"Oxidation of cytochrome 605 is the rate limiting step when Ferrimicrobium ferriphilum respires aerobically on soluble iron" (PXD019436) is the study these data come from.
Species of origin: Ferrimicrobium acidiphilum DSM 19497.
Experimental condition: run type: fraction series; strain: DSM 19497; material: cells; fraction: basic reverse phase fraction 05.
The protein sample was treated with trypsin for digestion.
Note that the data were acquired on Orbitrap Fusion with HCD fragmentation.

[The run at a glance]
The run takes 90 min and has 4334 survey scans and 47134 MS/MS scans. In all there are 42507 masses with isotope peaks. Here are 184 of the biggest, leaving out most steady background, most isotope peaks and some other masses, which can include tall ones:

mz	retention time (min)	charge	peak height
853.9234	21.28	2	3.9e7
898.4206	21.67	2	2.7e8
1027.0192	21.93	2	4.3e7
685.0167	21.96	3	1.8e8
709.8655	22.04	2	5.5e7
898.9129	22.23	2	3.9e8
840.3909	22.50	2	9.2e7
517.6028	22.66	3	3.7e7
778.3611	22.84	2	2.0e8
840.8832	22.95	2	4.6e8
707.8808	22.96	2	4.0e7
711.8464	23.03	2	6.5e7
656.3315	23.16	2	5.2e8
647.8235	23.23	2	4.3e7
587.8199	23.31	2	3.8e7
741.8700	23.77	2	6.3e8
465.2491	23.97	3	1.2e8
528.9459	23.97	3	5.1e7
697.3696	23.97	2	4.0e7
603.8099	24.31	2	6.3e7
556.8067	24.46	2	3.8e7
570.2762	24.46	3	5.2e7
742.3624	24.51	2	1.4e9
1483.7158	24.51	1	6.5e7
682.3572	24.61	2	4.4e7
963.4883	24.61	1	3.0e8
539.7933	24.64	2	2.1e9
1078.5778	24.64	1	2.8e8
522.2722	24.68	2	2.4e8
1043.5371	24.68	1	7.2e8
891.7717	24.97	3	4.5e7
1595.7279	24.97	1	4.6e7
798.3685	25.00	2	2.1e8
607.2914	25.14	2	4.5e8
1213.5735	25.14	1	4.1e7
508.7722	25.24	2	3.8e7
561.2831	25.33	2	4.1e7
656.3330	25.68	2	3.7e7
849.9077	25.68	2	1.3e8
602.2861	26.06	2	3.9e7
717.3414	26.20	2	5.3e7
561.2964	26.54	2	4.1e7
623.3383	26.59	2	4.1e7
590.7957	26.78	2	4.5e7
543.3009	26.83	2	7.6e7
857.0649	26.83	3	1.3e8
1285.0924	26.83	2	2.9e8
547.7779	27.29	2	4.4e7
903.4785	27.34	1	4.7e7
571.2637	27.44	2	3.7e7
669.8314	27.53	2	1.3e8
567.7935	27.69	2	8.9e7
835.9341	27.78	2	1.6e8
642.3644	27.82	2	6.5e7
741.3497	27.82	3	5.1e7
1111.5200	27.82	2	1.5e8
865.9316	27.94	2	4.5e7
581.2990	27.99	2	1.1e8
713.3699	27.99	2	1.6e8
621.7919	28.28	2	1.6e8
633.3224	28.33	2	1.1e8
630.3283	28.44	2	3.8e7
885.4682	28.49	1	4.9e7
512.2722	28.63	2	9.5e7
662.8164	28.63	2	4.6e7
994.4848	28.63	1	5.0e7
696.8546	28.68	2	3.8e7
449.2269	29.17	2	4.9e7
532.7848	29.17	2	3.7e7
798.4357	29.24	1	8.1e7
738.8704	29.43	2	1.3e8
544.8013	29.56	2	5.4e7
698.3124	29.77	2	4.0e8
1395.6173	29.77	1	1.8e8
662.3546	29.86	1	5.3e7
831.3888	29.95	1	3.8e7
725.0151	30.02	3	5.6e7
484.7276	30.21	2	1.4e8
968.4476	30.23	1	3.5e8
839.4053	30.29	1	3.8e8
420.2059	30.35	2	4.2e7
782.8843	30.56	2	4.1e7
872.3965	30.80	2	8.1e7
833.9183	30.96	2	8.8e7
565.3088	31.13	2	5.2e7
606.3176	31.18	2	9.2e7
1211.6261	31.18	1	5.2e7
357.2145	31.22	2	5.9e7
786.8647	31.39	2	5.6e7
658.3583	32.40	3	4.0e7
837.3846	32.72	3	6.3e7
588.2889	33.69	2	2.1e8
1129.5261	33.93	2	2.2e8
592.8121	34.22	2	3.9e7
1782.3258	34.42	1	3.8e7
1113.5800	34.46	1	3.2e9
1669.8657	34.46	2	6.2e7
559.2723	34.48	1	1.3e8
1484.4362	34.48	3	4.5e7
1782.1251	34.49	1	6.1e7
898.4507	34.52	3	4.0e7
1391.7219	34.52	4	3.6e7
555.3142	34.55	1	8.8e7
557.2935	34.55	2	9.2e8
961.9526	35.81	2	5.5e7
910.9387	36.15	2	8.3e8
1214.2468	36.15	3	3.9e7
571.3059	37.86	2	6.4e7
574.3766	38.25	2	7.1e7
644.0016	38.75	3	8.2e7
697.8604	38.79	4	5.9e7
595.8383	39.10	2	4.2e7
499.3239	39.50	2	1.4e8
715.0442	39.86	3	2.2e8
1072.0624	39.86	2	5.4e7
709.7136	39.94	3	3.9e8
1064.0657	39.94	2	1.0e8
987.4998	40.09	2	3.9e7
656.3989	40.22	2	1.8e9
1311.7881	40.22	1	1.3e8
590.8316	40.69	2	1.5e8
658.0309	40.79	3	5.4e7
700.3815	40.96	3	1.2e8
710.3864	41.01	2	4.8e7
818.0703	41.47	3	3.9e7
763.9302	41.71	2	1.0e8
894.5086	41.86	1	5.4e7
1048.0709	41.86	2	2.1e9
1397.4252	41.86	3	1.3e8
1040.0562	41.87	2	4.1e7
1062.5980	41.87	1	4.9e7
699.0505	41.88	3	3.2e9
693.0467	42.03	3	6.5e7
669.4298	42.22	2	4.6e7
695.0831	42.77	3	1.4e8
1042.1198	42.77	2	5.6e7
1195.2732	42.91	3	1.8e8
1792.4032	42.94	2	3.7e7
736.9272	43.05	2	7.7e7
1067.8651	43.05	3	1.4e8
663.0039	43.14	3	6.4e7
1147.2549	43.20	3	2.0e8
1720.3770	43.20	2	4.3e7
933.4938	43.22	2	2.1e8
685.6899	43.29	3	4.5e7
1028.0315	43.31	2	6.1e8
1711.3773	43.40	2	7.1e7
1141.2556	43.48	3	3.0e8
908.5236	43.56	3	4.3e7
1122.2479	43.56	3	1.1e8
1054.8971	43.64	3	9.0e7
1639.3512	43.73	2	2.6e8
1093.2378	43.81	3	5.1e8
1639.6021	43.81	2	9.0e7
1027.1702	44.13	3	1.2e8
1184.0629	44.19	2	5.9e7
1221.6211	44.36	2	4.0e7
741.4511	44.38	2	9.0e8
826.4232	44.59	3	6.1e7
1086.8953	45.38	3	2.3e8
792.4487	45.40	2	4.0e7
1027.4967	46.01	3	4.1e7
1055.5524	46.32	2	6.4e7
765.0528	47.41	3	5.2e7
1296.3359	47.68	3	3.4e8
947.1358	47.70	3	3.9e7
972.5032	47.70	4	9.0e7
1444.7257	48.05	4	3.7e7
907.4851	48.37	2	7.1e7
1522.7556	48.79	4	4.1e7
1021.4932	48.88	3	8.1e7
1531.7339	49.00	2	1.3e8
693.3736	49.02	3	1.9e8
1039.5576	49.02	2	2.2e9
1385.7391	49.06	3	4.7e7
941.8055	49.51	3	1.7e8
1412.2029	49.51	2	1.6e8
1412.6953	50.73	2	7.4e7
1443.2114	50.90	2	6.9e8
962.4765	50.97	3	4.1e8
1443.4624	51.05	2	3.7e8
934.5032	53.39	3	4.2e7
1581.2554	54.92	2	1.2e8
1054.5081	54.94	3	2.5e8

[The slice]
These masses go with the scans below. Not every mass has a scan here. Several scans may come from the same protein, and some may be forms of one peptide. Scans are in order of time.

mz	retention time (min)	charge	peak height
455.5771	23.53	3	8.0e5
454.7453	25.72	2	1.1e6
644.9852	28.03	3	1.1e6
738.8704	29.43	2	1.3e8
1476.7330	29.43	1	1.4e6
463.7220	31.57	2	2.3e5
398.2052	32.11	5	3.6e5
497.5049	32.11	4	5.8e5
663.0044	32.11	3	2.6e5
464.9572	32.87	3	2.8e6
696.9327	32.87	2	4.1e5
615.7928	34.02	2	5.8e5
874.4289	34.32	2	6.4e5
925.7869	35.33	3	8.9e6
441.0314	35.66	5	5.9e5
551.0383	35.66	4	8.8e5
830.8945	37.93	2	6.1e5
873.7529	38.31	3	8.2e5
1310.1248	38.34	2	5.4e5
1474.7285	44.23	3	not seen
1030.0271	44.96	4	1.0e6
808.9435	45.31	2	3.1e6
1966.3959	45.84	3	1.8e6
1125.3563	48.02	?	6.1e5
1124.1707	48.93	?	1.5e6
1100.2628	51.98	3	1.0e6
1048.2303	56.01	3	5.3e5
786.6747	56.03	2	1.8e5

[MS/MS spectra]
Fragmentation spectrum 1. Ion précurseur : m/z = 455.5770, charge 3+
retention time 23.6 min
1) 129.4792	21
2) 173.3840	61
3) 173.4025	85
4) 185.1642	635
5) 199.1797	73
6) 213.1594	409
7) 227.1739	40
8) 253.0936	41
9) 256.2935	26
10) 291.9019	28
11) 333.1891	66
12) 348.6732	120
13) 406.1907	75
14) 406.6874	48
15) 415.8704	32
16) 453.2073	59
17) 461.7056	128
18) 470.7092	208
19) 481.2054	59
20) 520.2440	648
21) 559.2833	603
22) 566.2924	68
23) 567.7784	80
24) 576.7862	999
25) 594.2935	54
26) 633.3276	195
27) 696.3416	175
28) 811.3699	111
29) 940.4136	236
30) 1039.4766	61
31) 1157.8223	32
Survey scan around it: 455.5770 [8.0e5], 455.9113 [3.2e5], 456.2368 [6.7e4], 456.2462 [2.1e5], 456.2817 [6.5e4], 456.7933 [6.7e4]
Labelled peaks:
185.1642 → a2
199.1797 → LI-CO internal
213.1594 → b2
227.1739 → LI internal
253.0936 → DH internal
333.1891 → y3
348.6732 → y6^2+
406.1907 → y7^2+
461.7056 → y8-H2O^2+
470.7092 → y8^2+
481.2054 → VEDH internal
520.2440 → y9^2+
559.2833 → y5
567.7784 → y10-H2O^2+
576.7862 → y10^2+
633.3276 → y11^2+
696.3416 → y6
811.3699 → y7
940.4136 → y8
1039.4766 → y9
Leading candidate: VLIVEDHPETGR (prob. 99%)

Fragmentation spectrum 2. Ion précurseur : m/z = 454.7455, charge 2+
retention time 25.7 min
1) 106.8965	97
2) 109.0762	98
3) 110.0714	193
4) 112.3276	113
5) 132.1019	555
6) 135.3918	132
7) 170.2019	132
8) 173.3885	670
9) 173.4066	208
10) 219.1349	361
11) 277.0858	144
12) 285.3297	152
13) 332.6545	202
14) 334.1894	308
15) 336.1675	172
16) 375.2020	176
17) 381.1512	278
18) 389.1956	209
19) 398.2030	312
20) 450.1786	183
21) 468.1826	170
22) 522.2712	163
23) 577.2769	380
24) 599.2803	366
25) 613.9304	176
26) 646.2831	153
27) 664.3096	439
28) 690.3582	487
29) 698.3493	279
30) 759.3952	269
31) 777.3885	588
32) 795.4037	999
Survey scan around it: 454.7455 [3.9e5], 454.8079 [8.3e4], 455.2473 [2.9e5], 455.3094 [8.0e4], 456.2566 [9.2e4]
Labelled peaks:
110.0714 → imm. H
132.1019 → y1
219.1349 → y2
334.1894 → PVH internal
381.1512 → HAGD internal
389.1956 → b8^2+
398.2030 → y8^2+
577.2769 → PVHAGD internal
599.2803 → y6
690.3582 → b7
698.3493 → y7
777.3885 → b8
795.4037 → y8
Leading candidate: LPVHAGDSL (prob. 99%)

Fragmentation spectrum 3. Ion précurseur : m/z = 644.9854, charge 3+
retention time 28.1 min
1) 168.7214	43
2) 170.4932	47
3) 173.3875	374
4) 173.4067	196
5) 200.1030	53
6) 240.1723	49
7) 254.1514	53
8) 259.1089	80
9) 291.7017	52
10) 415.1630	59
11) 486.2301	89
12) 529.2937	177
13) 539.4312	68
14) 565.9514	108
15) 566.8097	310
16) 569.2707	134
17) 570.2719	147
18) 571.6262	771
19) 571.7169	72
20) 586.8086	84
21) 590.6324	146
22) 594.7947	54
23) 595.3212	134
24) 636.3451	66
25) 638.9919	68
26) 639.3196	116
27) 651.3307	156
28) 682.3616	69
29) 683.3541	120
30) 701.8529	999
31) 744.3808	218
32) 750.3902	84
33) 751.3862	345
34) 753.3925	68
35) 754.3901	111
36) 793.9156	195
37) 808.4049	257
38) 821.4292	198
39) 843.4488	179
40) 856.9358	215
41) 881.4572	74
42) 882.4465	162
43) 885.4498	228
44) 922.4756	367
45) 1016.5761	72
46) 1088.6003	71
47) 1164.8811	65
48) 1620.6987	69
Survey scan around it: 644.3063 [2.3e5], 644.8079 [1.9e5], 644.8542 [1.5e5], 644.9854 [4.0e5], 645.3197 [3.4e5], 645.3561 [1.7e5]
Labelled peaks:
415.1630 → b4-NH3
529.2937 → y10^2+
571.6262 → y16^3+
586.8086 → y11^2+
590.6324 → y17^3+
638.9919 → parent-H2O^3+
639.3196 → parent-NH3^3+
651.3307 → y12^2+
701.8529 → y13^2+
751.3862 → y14^2+
808.4049 → y15^2+
856.9358 → y16^2+
885.4498 → y17^2+
Leading candidate: YGPNVTEDGIGGEEALRR (prob. 90%)

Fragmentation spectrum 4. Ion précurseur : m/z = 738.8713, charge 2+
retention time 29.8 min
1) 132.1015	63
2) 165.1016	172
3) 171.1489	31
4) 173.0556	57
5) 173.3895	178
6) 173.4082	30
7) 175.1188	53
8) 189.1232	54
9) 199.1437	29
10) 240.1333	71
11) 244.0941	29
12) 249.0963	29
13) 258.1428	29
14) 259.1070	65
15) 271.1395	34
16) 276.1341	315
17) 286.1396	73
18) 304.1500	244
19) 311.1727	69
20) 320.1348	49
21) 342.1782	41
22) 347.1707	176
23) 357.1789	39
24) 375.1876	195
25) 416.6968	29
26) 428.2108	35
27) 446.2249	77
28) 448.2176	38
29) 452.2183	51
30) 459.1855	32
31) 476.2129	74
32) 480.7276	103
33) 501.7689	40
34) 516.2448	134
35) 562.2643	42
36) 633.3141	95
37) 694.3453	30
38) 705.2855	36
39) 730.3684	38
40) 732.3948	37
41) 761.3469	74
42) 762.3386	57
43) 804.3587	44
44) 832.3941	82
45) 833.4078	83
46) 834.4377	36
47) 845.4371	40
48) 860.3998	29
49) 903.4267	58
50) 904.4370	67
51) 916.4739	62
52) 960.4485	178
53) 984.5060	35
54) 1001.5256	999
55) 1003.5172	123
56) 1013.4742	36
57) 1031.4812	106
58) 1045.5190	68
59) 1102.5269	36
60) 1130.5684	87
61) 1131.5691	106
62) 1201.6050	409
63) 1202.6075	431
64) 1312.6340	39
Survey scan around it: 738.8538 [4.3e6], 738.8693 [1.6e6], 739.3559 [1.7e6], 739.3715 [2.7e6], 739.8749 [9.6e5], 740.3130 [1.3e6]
Labelled peaks:
175.1188 → y1
259.1070 → b2-NH3
276.1341 → b2
347.1707 → b3
448.2176 → a4
459.1855 → b4-NH3
476.2129 → b4
633.3141 → y5
732.3948 → y6
984.5060 → y9-NH3
1001.5256 → y9
1130.5684 → y10
1131.5691 → y10 13C
1201.6050 → y11
1202.6075 → y11 13C
1312.6340 → y12-NH3
Leading candidate: FQAEPATVTELDR (prob. 99%)

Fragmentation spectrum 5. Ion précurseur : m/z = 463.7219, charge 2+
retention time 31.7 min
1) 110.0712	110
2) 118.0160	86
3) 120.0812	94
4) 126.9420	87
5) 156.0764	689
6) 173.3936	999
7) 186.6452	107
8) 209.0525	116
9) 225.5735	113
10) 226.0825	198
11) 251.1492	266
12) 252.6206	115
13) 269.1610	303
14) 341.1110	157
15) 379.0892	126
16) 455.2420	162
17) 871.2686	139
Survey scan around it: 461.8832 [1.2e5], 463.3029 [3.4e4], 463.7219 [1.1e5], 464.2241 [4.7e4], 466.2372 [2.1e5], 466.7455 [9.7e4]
Labelled peaks:
110.0712 → imm. H
156.0764 → y1
226.0825 → b2-H2O
251.1492 → y2-H2O
269.1610 → y2
341.1110 → b3-H2O
455.2420 → y3
Leading candidate: ENDLWLH (prob. 98%)

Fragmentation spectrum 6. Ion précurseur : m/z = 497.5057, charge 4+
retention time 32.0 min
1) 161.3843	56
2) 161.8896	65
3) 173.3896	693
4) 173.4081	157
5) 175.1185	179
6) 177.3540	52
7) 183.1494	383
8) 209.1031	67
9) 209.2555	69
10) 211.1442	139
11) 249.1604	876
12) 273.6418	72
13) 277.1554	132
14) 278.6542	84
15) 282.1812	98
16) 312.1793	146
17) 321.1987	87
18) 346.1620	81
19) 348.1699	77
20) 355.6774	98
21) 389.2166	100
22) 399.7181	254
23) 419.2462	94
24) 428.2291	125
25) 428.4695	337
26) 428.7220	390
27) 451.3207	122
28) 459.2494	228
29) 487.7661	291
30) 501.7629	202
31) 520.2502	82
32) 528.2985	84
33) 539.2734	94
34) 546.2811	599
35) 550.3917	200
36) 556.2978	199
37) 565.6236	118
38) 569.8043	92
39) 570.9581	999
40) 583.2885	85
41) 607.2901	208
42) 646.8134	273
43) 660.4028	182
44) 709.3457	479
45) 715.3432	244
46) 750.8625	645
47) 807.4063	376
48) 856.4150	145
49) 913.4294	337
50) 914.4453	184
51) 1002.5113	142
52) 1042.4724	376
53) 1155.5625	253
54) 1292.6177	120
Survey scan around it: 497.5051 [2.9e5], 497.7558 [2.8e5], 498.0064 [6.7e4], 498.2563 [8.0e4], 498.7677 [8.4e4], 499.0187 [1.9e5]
Labelled peaks:
175.1185 → y1
183.1494 → PI-CO internal
209.1031 → AH internal
211.1442 → PI internal
249.1604 → a2
273.6418 → y4^2+
277.1554 → b2
282.1812 → PIA internal
312.1793 → y2
346.1620 → AHH internal
428.4695 → y14^4+
428.7220 → y14^4+ 13C
459.2494 → y3
546.2811 → y4
556.2978 → PIAHH internal
570.9581 → y14^3+
646.8134 → y10^2+
709.3457 → y5
715.3432 → y11^2+
750.8625 → y12^2+
807.4063 → y13^2+
856.4150 → y6
913.4294 → y7
1042.4724 → y8
1155.5625 → y9
1292.6177 → y10
Leading candidate: IYPIAHHLEGFYSFHR (prob. 99%)

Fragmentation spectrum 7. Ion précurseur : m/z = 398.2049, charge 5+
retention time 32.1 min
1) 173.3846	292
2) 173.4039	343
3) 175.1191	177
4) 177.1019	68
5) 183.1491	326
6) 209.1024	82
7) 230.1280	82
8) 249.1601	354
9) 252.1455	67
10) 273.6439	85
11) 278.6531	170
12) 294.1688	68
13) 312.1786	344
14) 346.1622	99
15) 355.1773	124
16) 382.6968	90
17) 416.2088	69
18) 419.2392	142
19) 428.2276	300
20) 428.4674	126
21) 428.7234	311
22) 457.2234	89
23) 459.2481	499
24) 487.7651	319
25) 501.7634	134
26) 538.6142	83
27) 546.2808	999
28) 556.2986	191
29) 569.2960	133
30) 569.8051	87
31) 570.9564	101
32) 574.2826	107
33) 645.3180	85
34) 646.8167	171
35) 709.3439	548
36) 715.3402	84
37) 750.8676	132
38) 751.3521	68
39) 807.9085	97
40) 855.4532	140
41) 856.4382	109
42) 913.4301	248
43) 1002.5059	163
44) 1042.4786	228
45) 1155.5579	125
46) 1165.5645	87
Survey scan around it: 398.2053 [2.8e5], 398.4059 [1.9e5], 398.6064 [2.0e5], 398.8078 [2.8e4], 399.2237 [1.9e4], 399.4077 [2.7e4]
Same neutral mass as scan 6, at another charge and at about the same time. The peaks in common include scan 6's y5, y7, y8, y9, y10^2+, y11^2+, y12^2+ and y14^3+.
Labelled peaks:
175.1191 → y1
209.1024 → AH internal
230.1280 → y3^2+
249.1601 → a2
273.6439 → y4^2+
294.1688 → y2-H2O
312.1786 → y2
346.1622 → AHH internal
355.1773 → y5^2+
419.2392 → PIAH internal
457.2234 → y7^2+
459.2481 → y3
538.6142 → y13^3+
546.2808 → y4
556.2986 → PIAHH internal
570.9564 → y14^3+
646.8167 → y10^2+
709.3439 → y5
715.3402 → y11^2+
750.8676 → y12^2+
913.4301 → y7
1042.4786 → y8
1155.5579 → y9
Leading candidate: IYPIAHHLEGFYSFHR (prob. 99%)

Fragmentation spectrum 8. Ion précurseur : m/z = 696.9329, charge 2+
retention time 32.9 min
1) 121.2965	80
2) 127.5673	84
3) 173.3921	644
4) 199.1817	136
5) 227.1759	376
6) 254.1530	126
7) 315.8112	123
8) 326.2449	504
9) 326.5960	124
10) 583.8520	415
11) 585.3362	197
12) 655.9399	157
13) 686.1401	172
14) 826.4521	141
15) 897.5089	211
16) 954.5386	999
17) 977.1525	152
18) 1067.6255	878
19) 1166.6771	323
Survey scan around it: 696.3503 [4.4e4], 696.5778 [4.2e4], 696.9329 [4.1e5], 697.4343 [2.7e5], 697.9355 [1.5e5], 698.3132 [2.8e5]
Labelled peaks:
199.1817 → a2
227.1759 → b2
326.2449 → b3
583.8520 → y11^2+
585.3362 → y5
897.5089 → y8
954.5386 → y9
1067.6255 → y10
Leading candidate: ILVLGAQLSTIHK (prob. 90%)

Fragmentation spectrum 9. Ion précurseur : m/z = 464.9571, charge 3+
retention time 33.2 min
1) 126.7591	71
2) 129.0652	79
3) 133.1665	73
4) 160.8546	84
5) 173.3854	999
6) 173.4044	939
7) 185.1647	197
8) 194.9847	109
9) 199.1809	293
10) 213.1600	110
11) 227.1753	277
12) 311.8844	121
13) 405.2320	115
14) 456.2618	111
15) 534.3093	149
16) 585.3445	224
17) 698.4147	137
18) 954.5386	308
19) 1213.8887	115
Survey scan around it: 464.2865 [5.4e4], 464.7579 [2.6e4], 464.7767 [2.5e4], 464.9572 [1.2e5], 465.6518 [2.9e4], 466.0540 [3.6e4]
Same neutral mass as scan 8, at another charge and at about the same time. The peaks in common include that scan's b2, y5 and y9.
Labelled peaks:
199.1809 → a2
227.1753 → b2
405.2320 → y7-NH3^2+
534.3093 → y10^2+
585.3445 → y5
698.4147 → y6
954.5386 → y9
Leading candidate: ILVLGAQLSTIHK (prob. 90%)

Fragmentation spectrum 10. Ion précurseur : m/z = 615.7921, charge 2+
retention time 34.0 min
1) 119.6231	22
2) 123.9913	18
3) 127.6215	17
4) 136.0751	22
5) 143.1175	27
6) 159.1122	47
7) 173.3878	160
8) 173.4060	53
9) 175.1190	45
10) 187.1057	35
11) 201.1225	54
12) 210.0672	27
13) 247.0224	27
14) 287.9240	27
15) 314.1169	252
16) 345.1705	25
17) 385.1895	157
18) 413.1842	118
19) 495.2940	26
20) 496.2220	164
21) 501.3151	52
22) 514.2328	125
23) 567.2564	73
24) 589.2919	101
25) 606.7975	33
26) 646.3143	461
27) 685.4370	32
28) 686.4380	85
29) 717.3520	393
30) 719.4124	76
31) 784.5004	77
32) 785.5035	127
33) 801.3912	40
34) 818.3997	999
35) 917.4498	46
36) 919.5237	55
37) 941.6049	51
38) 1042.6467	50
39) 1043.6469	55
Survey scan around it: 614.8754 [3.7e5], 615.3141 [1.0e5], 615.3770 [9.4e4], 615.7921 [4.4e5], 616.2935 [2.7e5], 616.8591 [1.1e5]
Labelled peaks:
175.1190 → y1
201.1225 → VT internal
314.1169 → b3
385.1895 → a4
413.1842 → b4
496.2220 → b5-H2O
514.2328 → b5
567.2564 → b6-H2O
589.2919 → y5
646.3143 → y6
717.3520 → y7
818.3997 → y8
Leading candidate: C(+39.99)VAVTAGGELDR (prob. 70%); alternatively another sequence or form (prob. 30%)

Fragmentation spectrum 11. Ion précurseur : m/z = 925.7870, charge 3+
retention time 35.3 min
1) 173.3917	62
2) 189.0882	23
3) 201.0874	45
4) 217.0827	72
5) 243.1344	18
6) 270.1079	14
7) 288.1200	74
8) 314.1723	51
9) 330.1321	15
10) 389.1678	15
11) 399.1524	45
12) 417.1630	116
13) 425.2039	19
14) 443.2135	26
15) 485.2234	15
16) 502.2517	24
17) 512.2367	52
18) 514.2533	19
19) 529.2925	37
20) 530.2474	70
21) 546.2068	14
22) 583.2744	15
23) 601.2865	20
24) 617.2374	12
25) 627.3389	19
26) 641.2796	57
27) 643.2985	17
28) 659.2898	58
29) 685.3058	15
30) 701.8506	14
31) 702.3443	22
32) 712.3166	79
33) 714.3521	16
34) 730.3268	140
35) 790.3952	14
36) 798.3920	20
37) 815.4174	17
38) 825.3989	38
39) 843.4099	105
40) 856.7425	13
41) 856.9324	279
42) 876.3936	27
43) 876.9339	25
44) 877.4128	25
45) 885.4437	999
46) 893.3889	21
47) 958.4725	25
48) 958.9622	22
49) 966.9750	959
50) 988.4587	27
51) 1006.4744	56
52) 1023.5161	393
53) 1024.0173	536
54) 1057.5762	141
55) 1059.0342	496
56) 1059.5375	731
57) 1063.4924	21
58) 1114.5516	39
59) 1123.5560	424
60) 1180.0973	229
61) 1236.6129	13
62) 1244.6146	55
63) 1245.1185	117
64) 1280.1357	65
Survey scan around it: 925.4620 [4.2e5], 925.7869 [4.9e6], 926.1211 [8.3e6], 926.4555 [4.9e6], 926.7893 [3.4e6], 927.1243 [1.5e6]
Relative to scan 3, this peptide measures about 842.40 Da heavier. Recurring here: that scan's y10^2+, y13^2+, y16^2+ and y17^2+.
Labelled peaks:
189.0882 → a2
201.0874 → EA internal
217.0827 → b2
243.1344 → EL internal
270.1079 → b3-H2O
288.1200 → b3
314.1723 → AEL internal
330.1321 → EAE internal
389.1678 → a4
399.1524 → b4-H2O
417.1630 → b4
443.2135 → EAEL internal
502.2517 → a5
512.2367 → b5-H2O
529.2925 → y10^2+
530.2474 → b5
641.2796 → b6-H2O
659.2898 → b6
701.8506 → y13^2+
712.3166 → b7-H2O
730.3268 → b7
815.4174 → a8
825.3989 → b8-H2O
843.4099 → b8
856.9324 → y16^2+
876.9339 → y17-NH3^2+
885.4437 → y17^2+
966.9750 → y18^2+
988.4587 → b9-H2O
1006.4744 → b9
1023.5161 → y19^2+
1024.0173 → y19^2+ 13C
1057.5762 → y10
1059.0342 → y20^2+
1059.5375 → y20^2+ 13C
1063.4924 → b10
1114.5516 → y21-H2O^2+
1123.5560 → y21^2+
1180.0973 → y22^2+
1244.6146 → y23^2+
1245.1185 → y23^2+ 13C
1280.1357 → y24^2+
Leading candidate: SEAELEALYGPNVTEDGIGGEEALRR (prob. 90%)

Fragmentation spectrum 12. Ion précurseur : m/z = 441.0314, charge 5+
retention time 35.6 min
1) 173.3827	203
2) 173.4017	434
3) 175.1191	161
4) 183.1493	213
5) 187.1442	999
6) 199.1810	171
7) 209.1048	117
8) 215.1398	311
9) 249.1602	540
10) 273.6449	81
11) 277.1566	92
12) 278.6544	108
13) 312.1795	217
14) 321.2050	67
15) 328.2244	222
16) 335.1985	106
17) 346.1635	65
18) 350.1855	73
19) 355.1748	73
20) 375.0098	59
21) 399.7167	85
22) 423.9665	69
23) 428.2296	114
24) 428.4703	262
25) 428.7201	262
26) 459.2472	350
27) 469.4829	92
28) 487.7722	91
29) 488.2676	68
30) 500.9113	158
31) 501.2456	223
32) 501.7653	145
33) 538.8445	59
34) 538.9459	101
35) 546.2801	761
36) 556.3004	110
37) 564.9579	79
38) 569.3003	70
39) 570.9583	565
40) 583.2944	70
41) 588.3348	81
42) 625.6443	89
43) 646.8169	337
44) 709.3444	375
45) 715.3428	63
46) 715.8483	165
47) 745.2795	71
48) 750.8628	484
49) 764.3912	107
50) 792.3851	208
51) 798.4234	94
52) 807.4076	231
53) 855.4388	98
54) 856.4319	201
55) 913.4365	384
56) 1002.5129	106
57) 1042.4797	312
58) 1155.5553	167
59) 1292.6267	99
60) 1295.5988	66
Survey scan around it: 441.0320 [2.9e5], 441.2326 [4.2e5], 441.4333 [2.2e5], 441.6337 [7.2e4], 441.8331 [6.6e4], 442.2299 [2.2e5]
Relative to scan 6, the neutral mass is about 214.13 Da heavier. The peaks in common include scan 6's y8, y9, y10, y10^2+, y11^2+, y12^2+, y13^2+ and y14^3+.
Labelled peaks:
175.1191 → y1
187.1442 → a2
209.1048 → AH internal
215.1398 → b2
249.1602 → IY-CO internal
273.6449 → y4^2+
277.1566 → IY internal
312.1795 → y2
328.2244 → b3
346.1635 → AHH internal
355.1748 → y5^2+
459.2472 → y3
500.9113 → y12^3+
501.2456 → y12^3+ 13C
546.2801 → y4
556.3004 → PIAHH internal
570.9583 → y14^3+
588.3348 → b5
646.8169 → y10^2+
709.3444 → y5
715.3428 → y11^2+
750.8628 → y12^2+
807.4076 → y13^2+
913.4365 → y7
1042.4797 → y8
1155.5553 → y9
1292.6267 → y10
Leading candidate: TLIYPIAHHLEGFYSFHR (prob. 99%)

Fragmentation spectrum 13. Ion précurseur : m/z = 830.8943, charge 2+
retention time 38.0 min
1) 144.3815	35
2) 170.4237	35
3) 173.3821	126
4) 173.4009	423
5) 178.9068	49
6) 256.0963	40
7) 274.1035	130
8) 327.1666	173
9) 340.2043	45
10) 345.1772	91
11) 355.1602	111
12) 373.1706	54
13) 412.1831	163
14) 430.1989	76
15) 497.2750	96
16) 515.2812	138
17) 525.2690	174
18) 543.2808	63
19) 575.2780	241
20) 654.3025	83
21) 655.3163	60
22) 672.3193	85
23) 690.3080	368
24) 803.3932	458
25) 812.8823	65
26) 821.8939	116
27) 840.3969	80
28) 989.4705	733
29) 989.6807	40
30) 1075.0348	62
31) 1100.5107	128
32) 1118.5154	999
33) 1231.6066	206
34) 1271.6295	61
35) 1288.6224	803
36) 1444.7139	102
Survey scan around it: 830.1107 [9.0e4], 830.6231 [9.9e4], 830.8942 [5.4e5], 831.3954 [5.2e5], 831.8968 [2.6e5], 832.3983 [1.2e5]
Labelled peaks:
256.0963 → b3-H2O
274.1035 → b3
345.1772 → a4
355.1602 → b4-H2O
373.1706 → b4
412.1831 → b5-H2O
430.1989 → b5
515.2812 → a6
525.2690 → b6-H2O
543.2808 → b6
575.2780 → y5
654.3025 → b7-H2O
672.3193 → b7
690.3080 → y6
803.3932 → y7
821.8939 → parent-H2O^2+
840.3969 → b8-H2O
989.4705 → y8
1100.5107 → y9-H2O
1118.5154 → y9
1231.6066 → y10
1288.6224 → y11
1444.7139 → y13
Leading candidate: ESGVGIEWLDGDEVR (prob. 99%)

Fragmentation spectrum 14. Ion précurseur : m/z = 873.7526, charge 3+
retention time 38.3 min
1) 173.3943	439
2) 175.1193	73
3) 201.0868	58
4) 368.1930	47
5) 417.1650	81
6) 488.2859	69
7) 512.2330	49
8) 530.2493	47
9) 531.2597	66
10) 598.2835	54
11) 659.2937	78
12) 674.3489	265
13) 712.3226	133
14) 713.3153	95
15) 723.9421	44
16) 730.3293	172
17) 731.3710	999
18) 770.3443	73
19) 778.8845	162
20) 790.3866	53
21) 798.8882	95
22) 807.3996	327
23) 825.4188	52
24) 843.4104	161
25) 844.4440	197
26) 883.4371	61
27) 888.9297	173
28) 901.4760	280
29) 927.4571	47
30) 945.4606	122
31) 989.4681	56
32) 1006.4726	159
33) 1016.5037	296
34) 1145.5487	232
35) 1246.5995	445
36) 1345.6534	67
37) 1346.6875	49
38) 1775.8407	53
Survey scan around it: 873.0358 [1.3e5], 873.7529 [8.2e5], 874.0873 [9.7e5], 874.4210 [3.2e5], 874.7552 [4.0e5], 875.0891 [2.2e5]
Relative to scan 11, this peptide measures about 156.10 Da lighter. Shared peaks include scan 11's b4, b5, b6, b7, b8 and b9. Moved by the same mass, divided by the ion's charge: that scan's y10 to 901.4760 (y9 here), y16^2+ to 778.8845 (y15^2+ here), y17^2+ to 807.3996 (y16^2+ here), y18^2+ to 888.9297 (y17^2+ here), y19^2+ to 945.4606 (y18^2+ here).
Labelled peaks:
175.1193 → y1
201.0868 → EA internal
368.1930 → GPNV internal
417.1650 → b4
488.2859 → y4
512.2330 → b5-H2O
530.2493 → b5
659.2937 → b6
674.3489 → y6
712.3226 → b7-H2O
730.3293 → b7
731.3710 → y7
778.8845 → y15^2+
798.8882 → y16-NH3^2+
807.3996 → y16^2+
843.4104 → b8
844.4440 → y8
888.9297 → y17^2+
901.4760 → y9
945.4606 → y18^2+
1006.4726 → b9
1016.5037 → y10
1145.5487 → y11
1246.5995 → y12
1345.6534 → y13
Leading candidate: SEAELEALYGPNVTEDGIGGEEALR (prob. 99%)

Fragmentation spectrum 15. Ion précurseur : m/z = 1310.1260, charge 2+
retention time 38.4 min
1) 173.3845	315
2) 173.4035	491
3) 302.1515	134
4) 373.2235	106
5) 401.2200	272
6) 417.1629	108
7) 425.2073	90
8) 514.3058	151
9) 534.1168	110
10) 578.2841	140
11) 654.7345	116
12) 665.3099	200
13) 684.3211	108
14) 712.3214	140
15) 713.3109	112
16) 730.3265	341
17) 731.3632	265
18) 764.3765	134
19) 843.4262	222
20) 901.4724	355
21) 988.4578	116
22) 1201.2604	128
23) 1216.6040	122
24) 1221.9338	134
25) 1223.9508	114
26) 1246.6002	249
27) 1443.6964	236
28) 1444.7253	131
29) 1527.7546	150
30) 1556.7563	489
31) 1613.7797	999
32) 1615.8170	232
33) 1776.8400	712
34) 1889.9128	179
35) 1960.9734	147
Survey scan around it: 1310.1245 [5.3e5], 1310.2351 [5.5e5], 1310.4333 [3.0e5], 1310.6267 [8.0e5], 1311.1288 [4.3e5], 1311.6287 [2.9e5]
Same neutral mass as scan 14, at another charge and at about the same time. The peaks in common include scan 14's b4, b7, b8, y7, y9 and y12.
Labelled peaks:
417.1629 → b4
712.3214 → b7-H2O
730.3265 → b7
731.3632 → y7
843.4262 → b8
901.4724 → y9
988.4578 → b9-H2O
1246.6002 → y12
1556.7563 → y15
1613.7797 → y16
1776.8400 → y17
1889.9128 → y18
1960.9734 → y19
Leading candidate: SEAELEALYGPNVTEDGIGGEEALR (prob. 90%)

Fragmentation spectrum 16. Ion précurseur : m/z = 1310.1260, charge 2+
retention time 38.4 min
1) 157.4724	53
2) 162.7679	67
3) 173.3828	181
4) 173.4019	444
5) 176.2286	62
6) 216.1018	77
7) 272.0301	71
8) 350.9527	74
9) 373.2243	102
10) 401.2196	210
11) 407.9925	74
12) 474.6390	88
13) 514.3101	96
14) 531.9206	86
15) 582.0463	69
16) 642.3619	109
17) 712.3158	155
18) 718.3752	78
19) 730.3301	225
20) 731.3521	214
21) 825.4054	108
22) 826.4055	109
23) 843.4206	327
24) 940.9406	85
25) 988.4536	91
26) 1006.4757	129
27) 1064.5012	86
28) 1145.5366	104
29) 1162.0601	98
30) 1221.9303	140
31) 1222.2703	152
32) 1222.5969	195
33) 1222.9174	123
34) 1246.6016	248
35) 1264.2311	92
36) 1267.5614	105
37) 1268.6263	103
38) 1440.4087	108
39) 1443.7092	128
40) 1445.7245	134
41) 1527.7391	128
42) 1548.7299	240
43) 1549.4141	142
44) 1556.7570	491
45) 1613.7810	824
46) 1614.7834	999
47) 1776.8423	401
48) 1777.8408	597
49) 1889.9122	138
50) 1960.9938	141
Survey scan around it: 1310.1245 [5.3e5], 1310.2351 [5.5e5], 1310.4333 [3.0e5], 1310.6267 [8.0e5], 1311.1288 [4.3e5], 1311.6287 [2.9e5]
The same precursor as scan 15 and at about the same time. Shared peaks include that scan's b7, b8, y12, y15, y16, y17, y18 and y19.
Labelled peaks:
712.3158 → b7-H2O
730.3301 → b7
825.4054 → b8-H2O
826.4055 → b8-H2O 13C
843.4206 → b8
988.4536 → b9-H2O
1006.4757 → b9
1145.5366 → y11
1246.6016 → y12
1556.7570 → y15
1613.7810 → y16
1614.7834 → y16 13C
1776.8423 → y17
1777.8408 → y17 13C
1889.9122 → y18
1960.9938 → y19
Leading candidate: SEAELEALYGPNVTEDGIGGEEALR (prob. 90%)

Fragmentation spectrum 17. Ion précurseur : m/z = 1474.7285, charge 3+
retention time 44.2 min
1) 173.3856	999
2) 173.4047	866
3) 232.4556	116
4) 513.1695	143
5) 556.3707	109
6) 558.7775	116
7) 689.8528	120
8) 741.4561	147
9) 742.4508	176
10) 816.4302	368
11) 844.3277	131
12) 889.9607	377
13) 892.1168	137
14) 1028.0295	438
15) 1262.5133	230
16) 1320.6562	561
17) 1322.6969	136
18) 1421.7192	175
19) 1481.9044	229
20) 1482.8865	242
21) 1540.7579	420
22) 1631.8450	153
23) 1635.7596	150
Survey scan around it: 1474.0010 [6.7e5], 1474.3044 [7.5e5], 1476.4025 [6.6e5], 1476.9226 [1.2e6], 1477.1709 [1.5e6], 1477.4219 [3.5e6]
Labelled peaks: no assignments
Leading candidate: unidentified

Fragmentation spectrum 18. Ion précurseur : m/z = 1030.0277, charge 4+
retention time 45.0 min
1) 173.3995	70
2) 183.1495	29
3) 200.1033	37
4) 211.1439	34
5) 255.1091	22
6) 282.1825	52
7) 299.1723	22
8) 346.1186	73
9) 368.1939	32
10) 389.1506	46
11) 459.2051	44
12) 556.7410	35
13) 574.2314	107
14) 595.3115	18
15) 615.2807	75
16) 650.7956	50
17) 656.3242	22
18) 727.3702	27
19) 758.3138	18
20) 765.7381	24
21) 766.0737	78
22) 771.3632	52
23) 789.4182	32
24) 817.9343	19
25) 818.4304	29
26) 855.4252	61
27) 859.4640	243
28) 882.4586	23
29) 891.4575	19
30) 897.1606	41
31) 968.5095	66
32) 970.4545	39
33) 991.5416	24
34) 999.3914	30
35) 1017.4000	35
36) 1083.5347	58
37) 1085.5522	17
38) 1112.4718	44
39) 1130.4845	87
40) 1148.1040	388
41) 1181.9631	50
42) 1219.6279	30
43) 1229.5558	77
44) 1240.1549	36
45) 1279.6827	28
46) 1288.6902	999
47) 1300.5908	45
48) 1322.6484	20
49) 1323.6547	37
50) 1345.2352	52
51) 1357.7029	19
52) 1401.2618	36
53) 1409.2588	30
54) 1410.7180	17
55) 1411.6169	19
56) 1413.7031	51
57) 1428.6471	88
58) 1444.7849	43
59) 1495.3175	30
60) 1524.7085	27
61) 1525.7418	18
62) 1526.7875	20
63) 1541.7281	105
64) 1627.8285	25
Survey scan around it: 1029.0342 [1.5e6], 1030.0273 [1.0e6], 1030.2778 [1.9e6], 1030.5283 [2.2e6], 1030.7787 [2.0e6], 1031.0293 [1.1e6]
Labelled peaks:
183.1495 → LP-CO internal
200.1033 → AQ internal
211.1439 → LP internal
282.1825 → PLA internal
299.1723 → VAQ internal
346.1186 → b3
368.1939 → y6^2+
389.1506 → C(+57.02)ID internal
459.2051 → b4
574.2314 → b5
595.3115 → PLAPTD internal
758.3138 → b7
765.7381 → y20^3+
789.4182 → y21^3+
859.4640 → y23^3+
882.4586 → y7
897.1606 → y24^3+
991.5416 → y17^2+
999.3914 → b10-H2O
1017.4000 → b10
1112.4718 → b11-H2O
1130.4845 → b11
1148.1040 → y20^2+
1181.9631 → y33^3+
1219.6279 → y10
1229.5558 → b12
1240.1549 → y22^2+
1279.6827 → y23-H2O^2+
1288.6902 → y23^2+
1300.5908 → b13
1345.2352 → y24^2+
1409.2588 → y25^2+
1411.6169 → b14-NH3
1413.7031 → y12
1428.6471 → b14
1444.7849 → y26^2+
1524.7085 → b15-NH3
1526.7875 → y13
1541.7281 → b15
1627.8285 → y14
Leading candidate: NAC(+57.02)IDPSN(+0.98)GSIVAQLPLAPTDQLLTIGHSHLFVMTQTR (prob. 95%)

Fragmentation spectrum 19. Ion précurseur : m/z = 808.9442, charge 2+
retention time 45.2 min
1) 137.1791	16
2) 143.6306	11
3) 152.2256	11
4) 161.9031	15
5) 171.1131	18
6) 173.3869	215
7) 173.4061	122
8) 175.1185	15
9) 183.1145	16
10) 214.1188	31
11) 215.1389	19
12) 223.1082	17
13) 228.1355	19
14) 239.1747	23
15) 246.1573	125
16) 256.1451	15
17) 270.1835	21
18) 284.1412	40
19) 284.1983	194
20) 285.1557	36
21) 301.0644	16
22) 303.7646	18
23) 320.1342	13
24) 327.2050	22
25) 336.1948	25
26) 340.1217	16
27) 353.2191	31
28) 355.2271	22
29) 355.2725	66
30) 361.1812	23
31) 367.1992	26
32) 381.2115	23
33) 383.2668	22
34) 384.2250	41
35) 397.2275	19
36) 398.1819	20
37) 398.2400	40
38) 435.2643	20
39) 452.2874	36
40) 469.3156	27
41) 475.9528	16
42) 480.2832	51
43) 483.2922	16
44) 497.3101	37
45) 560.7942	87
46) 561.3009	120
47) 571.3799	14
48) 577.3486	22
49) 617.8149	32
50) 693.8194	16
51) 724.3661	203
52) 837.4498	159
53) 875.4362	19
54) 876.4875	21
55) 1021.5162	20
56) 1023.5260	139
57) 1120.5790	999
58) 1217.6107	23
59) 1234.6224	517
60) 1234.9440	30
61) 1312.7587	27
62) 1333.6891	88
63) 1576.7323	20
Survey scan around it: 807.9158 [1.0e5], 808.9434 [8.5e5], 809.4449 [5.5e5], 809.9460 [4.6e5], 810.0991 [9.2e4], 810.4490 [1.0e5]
Labelled peaks:
171.1131 → b2
175.1185 → y1
214.1188 → VN internal
246.1573 → y2
256.1451 → PW-CO internal
270.1835 → GLV internal
284.1412 → PW internal
284.1983 → b3
327.2050 → LVN internal
355.2725 → a4
361.1812 → y3
383.2668 → b4
384.2250 → GLVN internal
397.2275 → PWL internal
398.1819 → NPW internal
469.3156 → a5
480.2832 → b5-NH3
497.3101 → b5
560.7942 → y9^2+
561.3009 → y5
617.8149 → y10^2+
724.3661 → y6
837.4498 → y7
1023.5260 → y8
1120.5790 → y9
1217.6107 → y10-NH3
1234.6224 → y10
1333.6891 → y11
Leading candidate: LGLVNPWLYSLDAR (prob. 99%)

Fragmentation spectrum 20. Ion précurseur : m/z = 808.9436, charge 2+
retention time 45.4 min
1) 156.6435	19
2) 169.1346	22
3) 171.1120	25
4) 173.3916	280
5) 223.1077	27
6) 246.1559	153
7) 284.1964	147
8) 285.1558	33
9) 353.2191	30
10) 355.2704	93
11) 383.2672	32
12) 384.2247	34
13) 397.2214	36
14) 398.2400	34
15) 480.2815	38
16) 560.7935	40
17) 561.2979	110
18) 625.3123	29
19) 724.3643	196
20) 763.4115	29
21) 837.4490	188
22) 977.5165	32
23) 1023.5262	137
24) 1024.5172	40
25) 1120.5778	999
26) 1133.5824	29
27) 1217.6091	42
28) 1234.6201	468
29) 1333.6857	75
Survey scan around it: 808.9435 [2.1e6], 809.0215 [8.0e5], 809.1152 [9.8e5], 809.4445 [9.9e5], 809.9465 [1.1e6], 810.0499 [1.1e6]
Same precursor as scan 19 and at about the same time. The peaks in common include scan 19's y5, y6, y7, y8, y9, y9^2+, y10 and y11.
Labelled peaks:
171.1120 → b2
246.1559 → y2
284.1964 → b3
355.2704 → a4
383.2672 → b4
384.2247 → GLVN internal
397.2214 → PWL internal
480.2815 → b5-NH3
560.7935 → y9^2+
561.2979 → y5
724.3643 → y6
763.4115 → b7-NH3
837.4490 → y7
1023.5262 → y8
1120.5778 → y9
1234.6201 → y10
1333.6857 → y11
Leading candidate: LGLVNPWLYSLDAR (prob. 99%)

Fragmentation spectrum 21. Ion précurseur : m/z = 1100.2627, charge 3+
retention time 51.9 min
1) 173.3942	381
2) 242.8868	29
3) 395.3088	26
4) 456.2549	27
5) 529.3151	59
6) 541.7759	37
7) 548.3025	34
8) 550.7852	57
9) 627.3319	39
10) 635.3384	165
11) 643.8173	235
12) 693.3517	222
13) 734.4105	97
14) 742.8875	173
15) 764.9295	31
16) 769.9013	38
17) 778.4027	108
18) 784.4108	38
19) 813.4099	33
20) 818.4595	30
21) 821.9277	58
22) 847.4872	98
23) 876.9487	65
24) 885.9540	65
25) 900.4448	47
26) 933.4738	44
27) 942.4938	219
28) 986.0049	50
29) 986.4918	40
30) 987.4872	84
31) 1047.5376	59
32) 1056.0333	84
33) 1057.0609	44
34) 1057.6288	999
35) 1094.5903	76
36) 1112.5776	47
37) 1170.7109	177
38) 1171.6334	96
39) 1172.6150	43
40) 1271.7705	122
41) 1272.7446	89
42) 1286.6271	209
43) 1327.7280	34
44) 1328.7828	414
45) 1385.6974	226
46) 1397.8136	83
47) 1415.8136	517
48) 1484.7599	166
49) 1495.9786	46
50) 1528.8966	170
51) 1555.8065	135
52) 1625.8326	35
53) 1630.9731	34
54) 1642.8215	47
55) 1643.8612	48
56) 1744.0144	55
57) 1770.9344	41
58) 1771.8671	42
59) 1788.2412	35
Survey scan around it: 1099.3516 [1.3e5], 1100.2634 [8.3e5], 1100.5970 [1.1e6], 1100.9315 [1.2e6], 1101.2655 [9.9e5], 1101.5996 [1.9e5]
Labelled peaks:
529.3151 → y11^2+
541.7759 → b10-H2O^2+
548.3025 → y6
550.7852 → b10^2+
635.3384 → y7
643.8173 → b12^2+
693.3517 → b13^2+
734.4105 → y8
742.8875 → b14^2+
769.9013 → b15-NH3^2+
778.4027 → b15^2+
813.4099 → b16-NH3^2+
821.9277 → b16^2+
847.4872 → y9
876.9487 → b17-H2O^2+
885.9540 → b17^2+
900.4448 → b8
933.4738 → b18-H2O^2+
942.4938 → b18^2+
986.0049 → b19^2+
987.4872 → b9
1056.0333 → b21-H2O^2+
1057.6288 → y11
1094.5903 → parent-NH3^3+
1112.5776 → b22-H2O^2+
1170.7109 → y12
1271.7705 → y13
1286.6271 → b12
1327.7280 → y28-H2O^2+
1328.7828 → y14
1385.6974 → b13
1397.8136 → y15-H2O
1415.8136 → y15
1484.7599 → b14
1528.8966 → y16
1555.8065 → b15
1625.8326 → b16-NH3
1642.8215 → b16
1744.0144 → y18
Leading candidate: RIELDSADSIADVVASQLSGTIPIIVSSGSLGK (prob. 99%)

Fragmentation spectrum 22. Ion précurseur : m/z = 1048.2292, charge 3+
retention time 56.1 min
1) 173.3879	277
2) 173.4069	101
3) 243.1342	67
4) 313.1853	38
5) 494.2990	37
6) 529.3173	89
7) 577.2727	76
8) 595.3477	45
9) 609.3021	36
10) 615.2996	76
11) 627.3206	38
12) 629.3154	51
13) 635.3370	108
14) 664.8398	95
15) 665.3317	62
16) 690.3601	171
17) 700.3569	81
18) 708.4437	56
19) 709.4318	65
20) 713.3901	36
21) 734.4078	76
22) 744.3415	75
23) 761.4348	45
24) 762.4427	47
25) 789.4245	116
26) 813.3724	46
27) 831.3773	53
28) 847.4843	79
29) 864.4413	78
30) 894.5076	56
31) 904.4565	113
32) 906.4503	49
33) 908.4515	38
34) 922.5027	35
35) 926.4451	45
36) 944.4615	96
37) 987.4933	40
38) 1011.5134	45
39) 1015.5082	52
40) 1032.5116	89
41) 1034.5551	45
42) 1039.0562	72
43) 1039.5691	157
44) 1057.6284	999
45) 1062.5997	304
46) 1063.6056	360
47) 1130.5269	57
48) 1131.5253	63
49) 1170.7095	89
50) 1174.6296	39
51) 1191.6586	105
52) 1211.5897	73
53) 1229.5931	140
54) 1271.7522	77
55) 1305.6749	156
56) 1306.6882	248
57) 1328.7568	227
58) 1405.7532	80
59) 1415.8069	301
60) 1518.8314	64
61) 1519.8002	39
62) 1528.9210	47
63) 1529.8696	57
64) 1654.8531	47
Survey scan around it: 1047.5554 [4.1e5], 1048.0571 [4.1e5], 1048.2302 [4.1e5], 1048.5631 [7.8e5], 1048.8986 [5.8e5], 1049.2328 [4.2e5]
Compared with scan 21, this peptide measures about 156.10 Da lighter. The peaks in common include scan 21's y8, y9, y11, y11^2+, y12, y13, y15 and y16. Shifted by that mass: that scan's b8 to 744.3415 (b7 here), b9 to 831.3773 (b8 here), b12 to 1130.5269 (b11 here), b13 to 1229.5931 (b12 here).
Labelled peaks:
243.1342 → b2
529.3173 → y11^2+
629.3154 → b6
635.3370 → y7
734.4078 → y8
744.3415 → b7
813.3724 → b8-H2O
831.3773 → b8
847.4843 → y9
926.4451 → b9-H2O
944.4615 → b9
1015.5082 → b10
1057.6284 → y11
1130.5269 → b11
1131.5253 → b11 13C
1170.7095 → y12
1191.6586 → y25-NH3^2+
1211.5897 → b12-H2O
1229.5931 → b12
1271.7522 → y13
1415.8069 → y15
1528.9210 → y16
Leading candidate: IELDSADSIADVVASQLSGTIPIIVSSGSLGK (prob. 99%)

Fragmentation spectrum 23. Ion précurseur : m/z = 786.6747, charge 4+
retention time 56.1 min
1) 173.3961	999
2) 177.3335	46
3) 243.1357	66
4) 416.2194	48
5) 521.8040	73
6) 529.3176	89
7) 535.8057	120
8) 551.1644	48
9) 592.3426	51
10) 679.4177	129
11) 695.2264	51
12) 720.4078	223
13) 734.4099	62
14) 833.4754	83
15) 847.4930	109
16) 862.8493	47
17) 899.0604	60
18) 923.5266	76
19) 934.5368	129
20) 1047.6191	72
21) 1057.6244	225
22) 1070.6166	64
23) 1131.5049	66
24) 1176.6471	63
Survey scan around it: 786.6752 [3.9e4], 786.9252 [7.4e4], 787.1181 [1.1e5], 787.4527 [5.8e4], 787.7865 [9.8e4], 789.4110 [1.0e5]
Labelled peaks:
243.1357 → b2
529.3176 → y11^2+
734.4099 → y8
847.4930 → y9
1057.6244 → y11
Leading candidate: IELDSADSIADVVASQLSGTIPIIVSSGSLGK as its M+1 isotope (prob. 60%); alternatively another sequence or form (prob. 40%)

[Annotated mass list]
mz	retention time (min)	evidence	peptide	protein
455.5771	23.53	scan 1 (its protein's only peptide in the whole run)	VLIVEDHPETGR	czcR (rests on one peptide)
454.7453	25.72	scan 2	LPVHAGDSL	hrdB
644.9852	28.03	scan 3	YGPNVTEDGIGGEEALRR	ddc
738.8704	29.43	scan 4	FQAEPATVTELDR	rpsF
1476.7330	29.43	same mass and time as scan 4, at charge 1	FQAEPATVTELDR	rpsF
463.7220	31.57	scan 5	ENDLWLH	ddc
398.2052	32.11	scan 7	IYPIAHHLEGFYSFHR	rpsF
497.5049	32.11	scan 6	IYPIAHHLEGFYSFHR	rpsF
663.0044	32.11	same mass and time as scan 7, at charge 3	IYPIAHHLEGFYSFHR	rpsF
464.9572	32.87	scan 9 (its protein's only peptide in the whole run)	ILVLGAQLSTIHK	Phosphate-starvation-inducible E (A0A0D8FYW1) (rests on one peptide)
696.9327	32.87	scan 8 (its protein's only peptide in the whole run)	ILVLGAQLSTIHK	Phosphate-starvation-inducible E (A0A0D8FYW1) (rests on one peptide)
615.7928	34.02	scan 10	C(+39.99)VAVTAGGELDR (uncertain)	Bifunctional phosphoglucose/phosphomannose isomerase (A0A0D8FVD4), if the peptide is right
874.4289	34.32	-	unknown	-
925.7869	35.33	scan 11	SEAELEALYGPNVTEDGIGGEEALRR	ddc
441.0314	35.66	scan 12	TLIYPIAHHLEGFYSFHR	rpsF
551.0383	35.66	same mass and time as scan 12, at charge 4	TLIYPIAHHLEGFYSFHR	rpsF
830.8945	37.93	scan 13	ESGVGIEWLDGDEVR	cysC
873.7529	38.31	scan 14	SEAELEALYGPNVTEDGIGGEEALR	ddc
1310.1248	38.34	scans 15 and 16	SEAELEALYGPNVTEDGIGGEEALR	ddc
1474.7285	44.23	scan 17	unknown	-
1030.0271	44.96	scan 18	NAC(+57.02)IDPSN(+0.98)GSIVAQLPLAPTDQLLTIGHSHLFVMTQTR	Uncharacterized protein (A0A0D8FUV7)
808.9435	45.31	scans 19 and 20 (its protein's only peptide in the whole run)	LGLVNPWLYSLDAR	pcp2 (rests on one peptide)
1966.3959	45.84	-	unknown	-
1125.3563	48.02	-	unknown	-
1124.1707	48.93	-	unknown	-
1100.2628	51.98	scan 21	RIELDSADSIADVVASQLSGTIPIIVSSGSLGK	Bifunctional phosphoglucose/phosphomannose isomerase (A0A0D8FVD4)
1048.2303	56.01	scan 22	IELDSADSIADVVASQLSGTIPIIVSSGSLGK	Bifunctional phosphoglucose/phosphomannose isomerase (A0A0D8FVD4)
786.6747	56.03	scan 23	IELDSADSIADVVASQLSGTIPIIVSSGSLGK as its M+1 isotope (uncertain)	Bifunctional phosphoglucose/phosphomannose isomerase (A0A0D8FVD4), if the peptide is right

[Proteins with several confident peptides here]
- Scans 3, 5, 11, 14, 15 and 16: 4 peptides of L-2,4-diaminobutyrate decarboxylase (ddc, A0A0D8FQK6). These scans cover residues 35-60 and 249-255 of its 458 residues.
- Scans 4, 6, 7 and 12: 3 peptides of Small ribosomal subunit protein bS6 (rpsF, A0A0D8FV68). These scans cover residues 57-87 of its 121 residues.
- Scans 21 and 22: 2 peptides of Bifunctional phosphoglucose/phosphomannose isomerase (FEAC_12120, A0A0D8FVD4). These scans cover residues 181-213 of its 345 residues. Scans 10 and 23 may belong here too.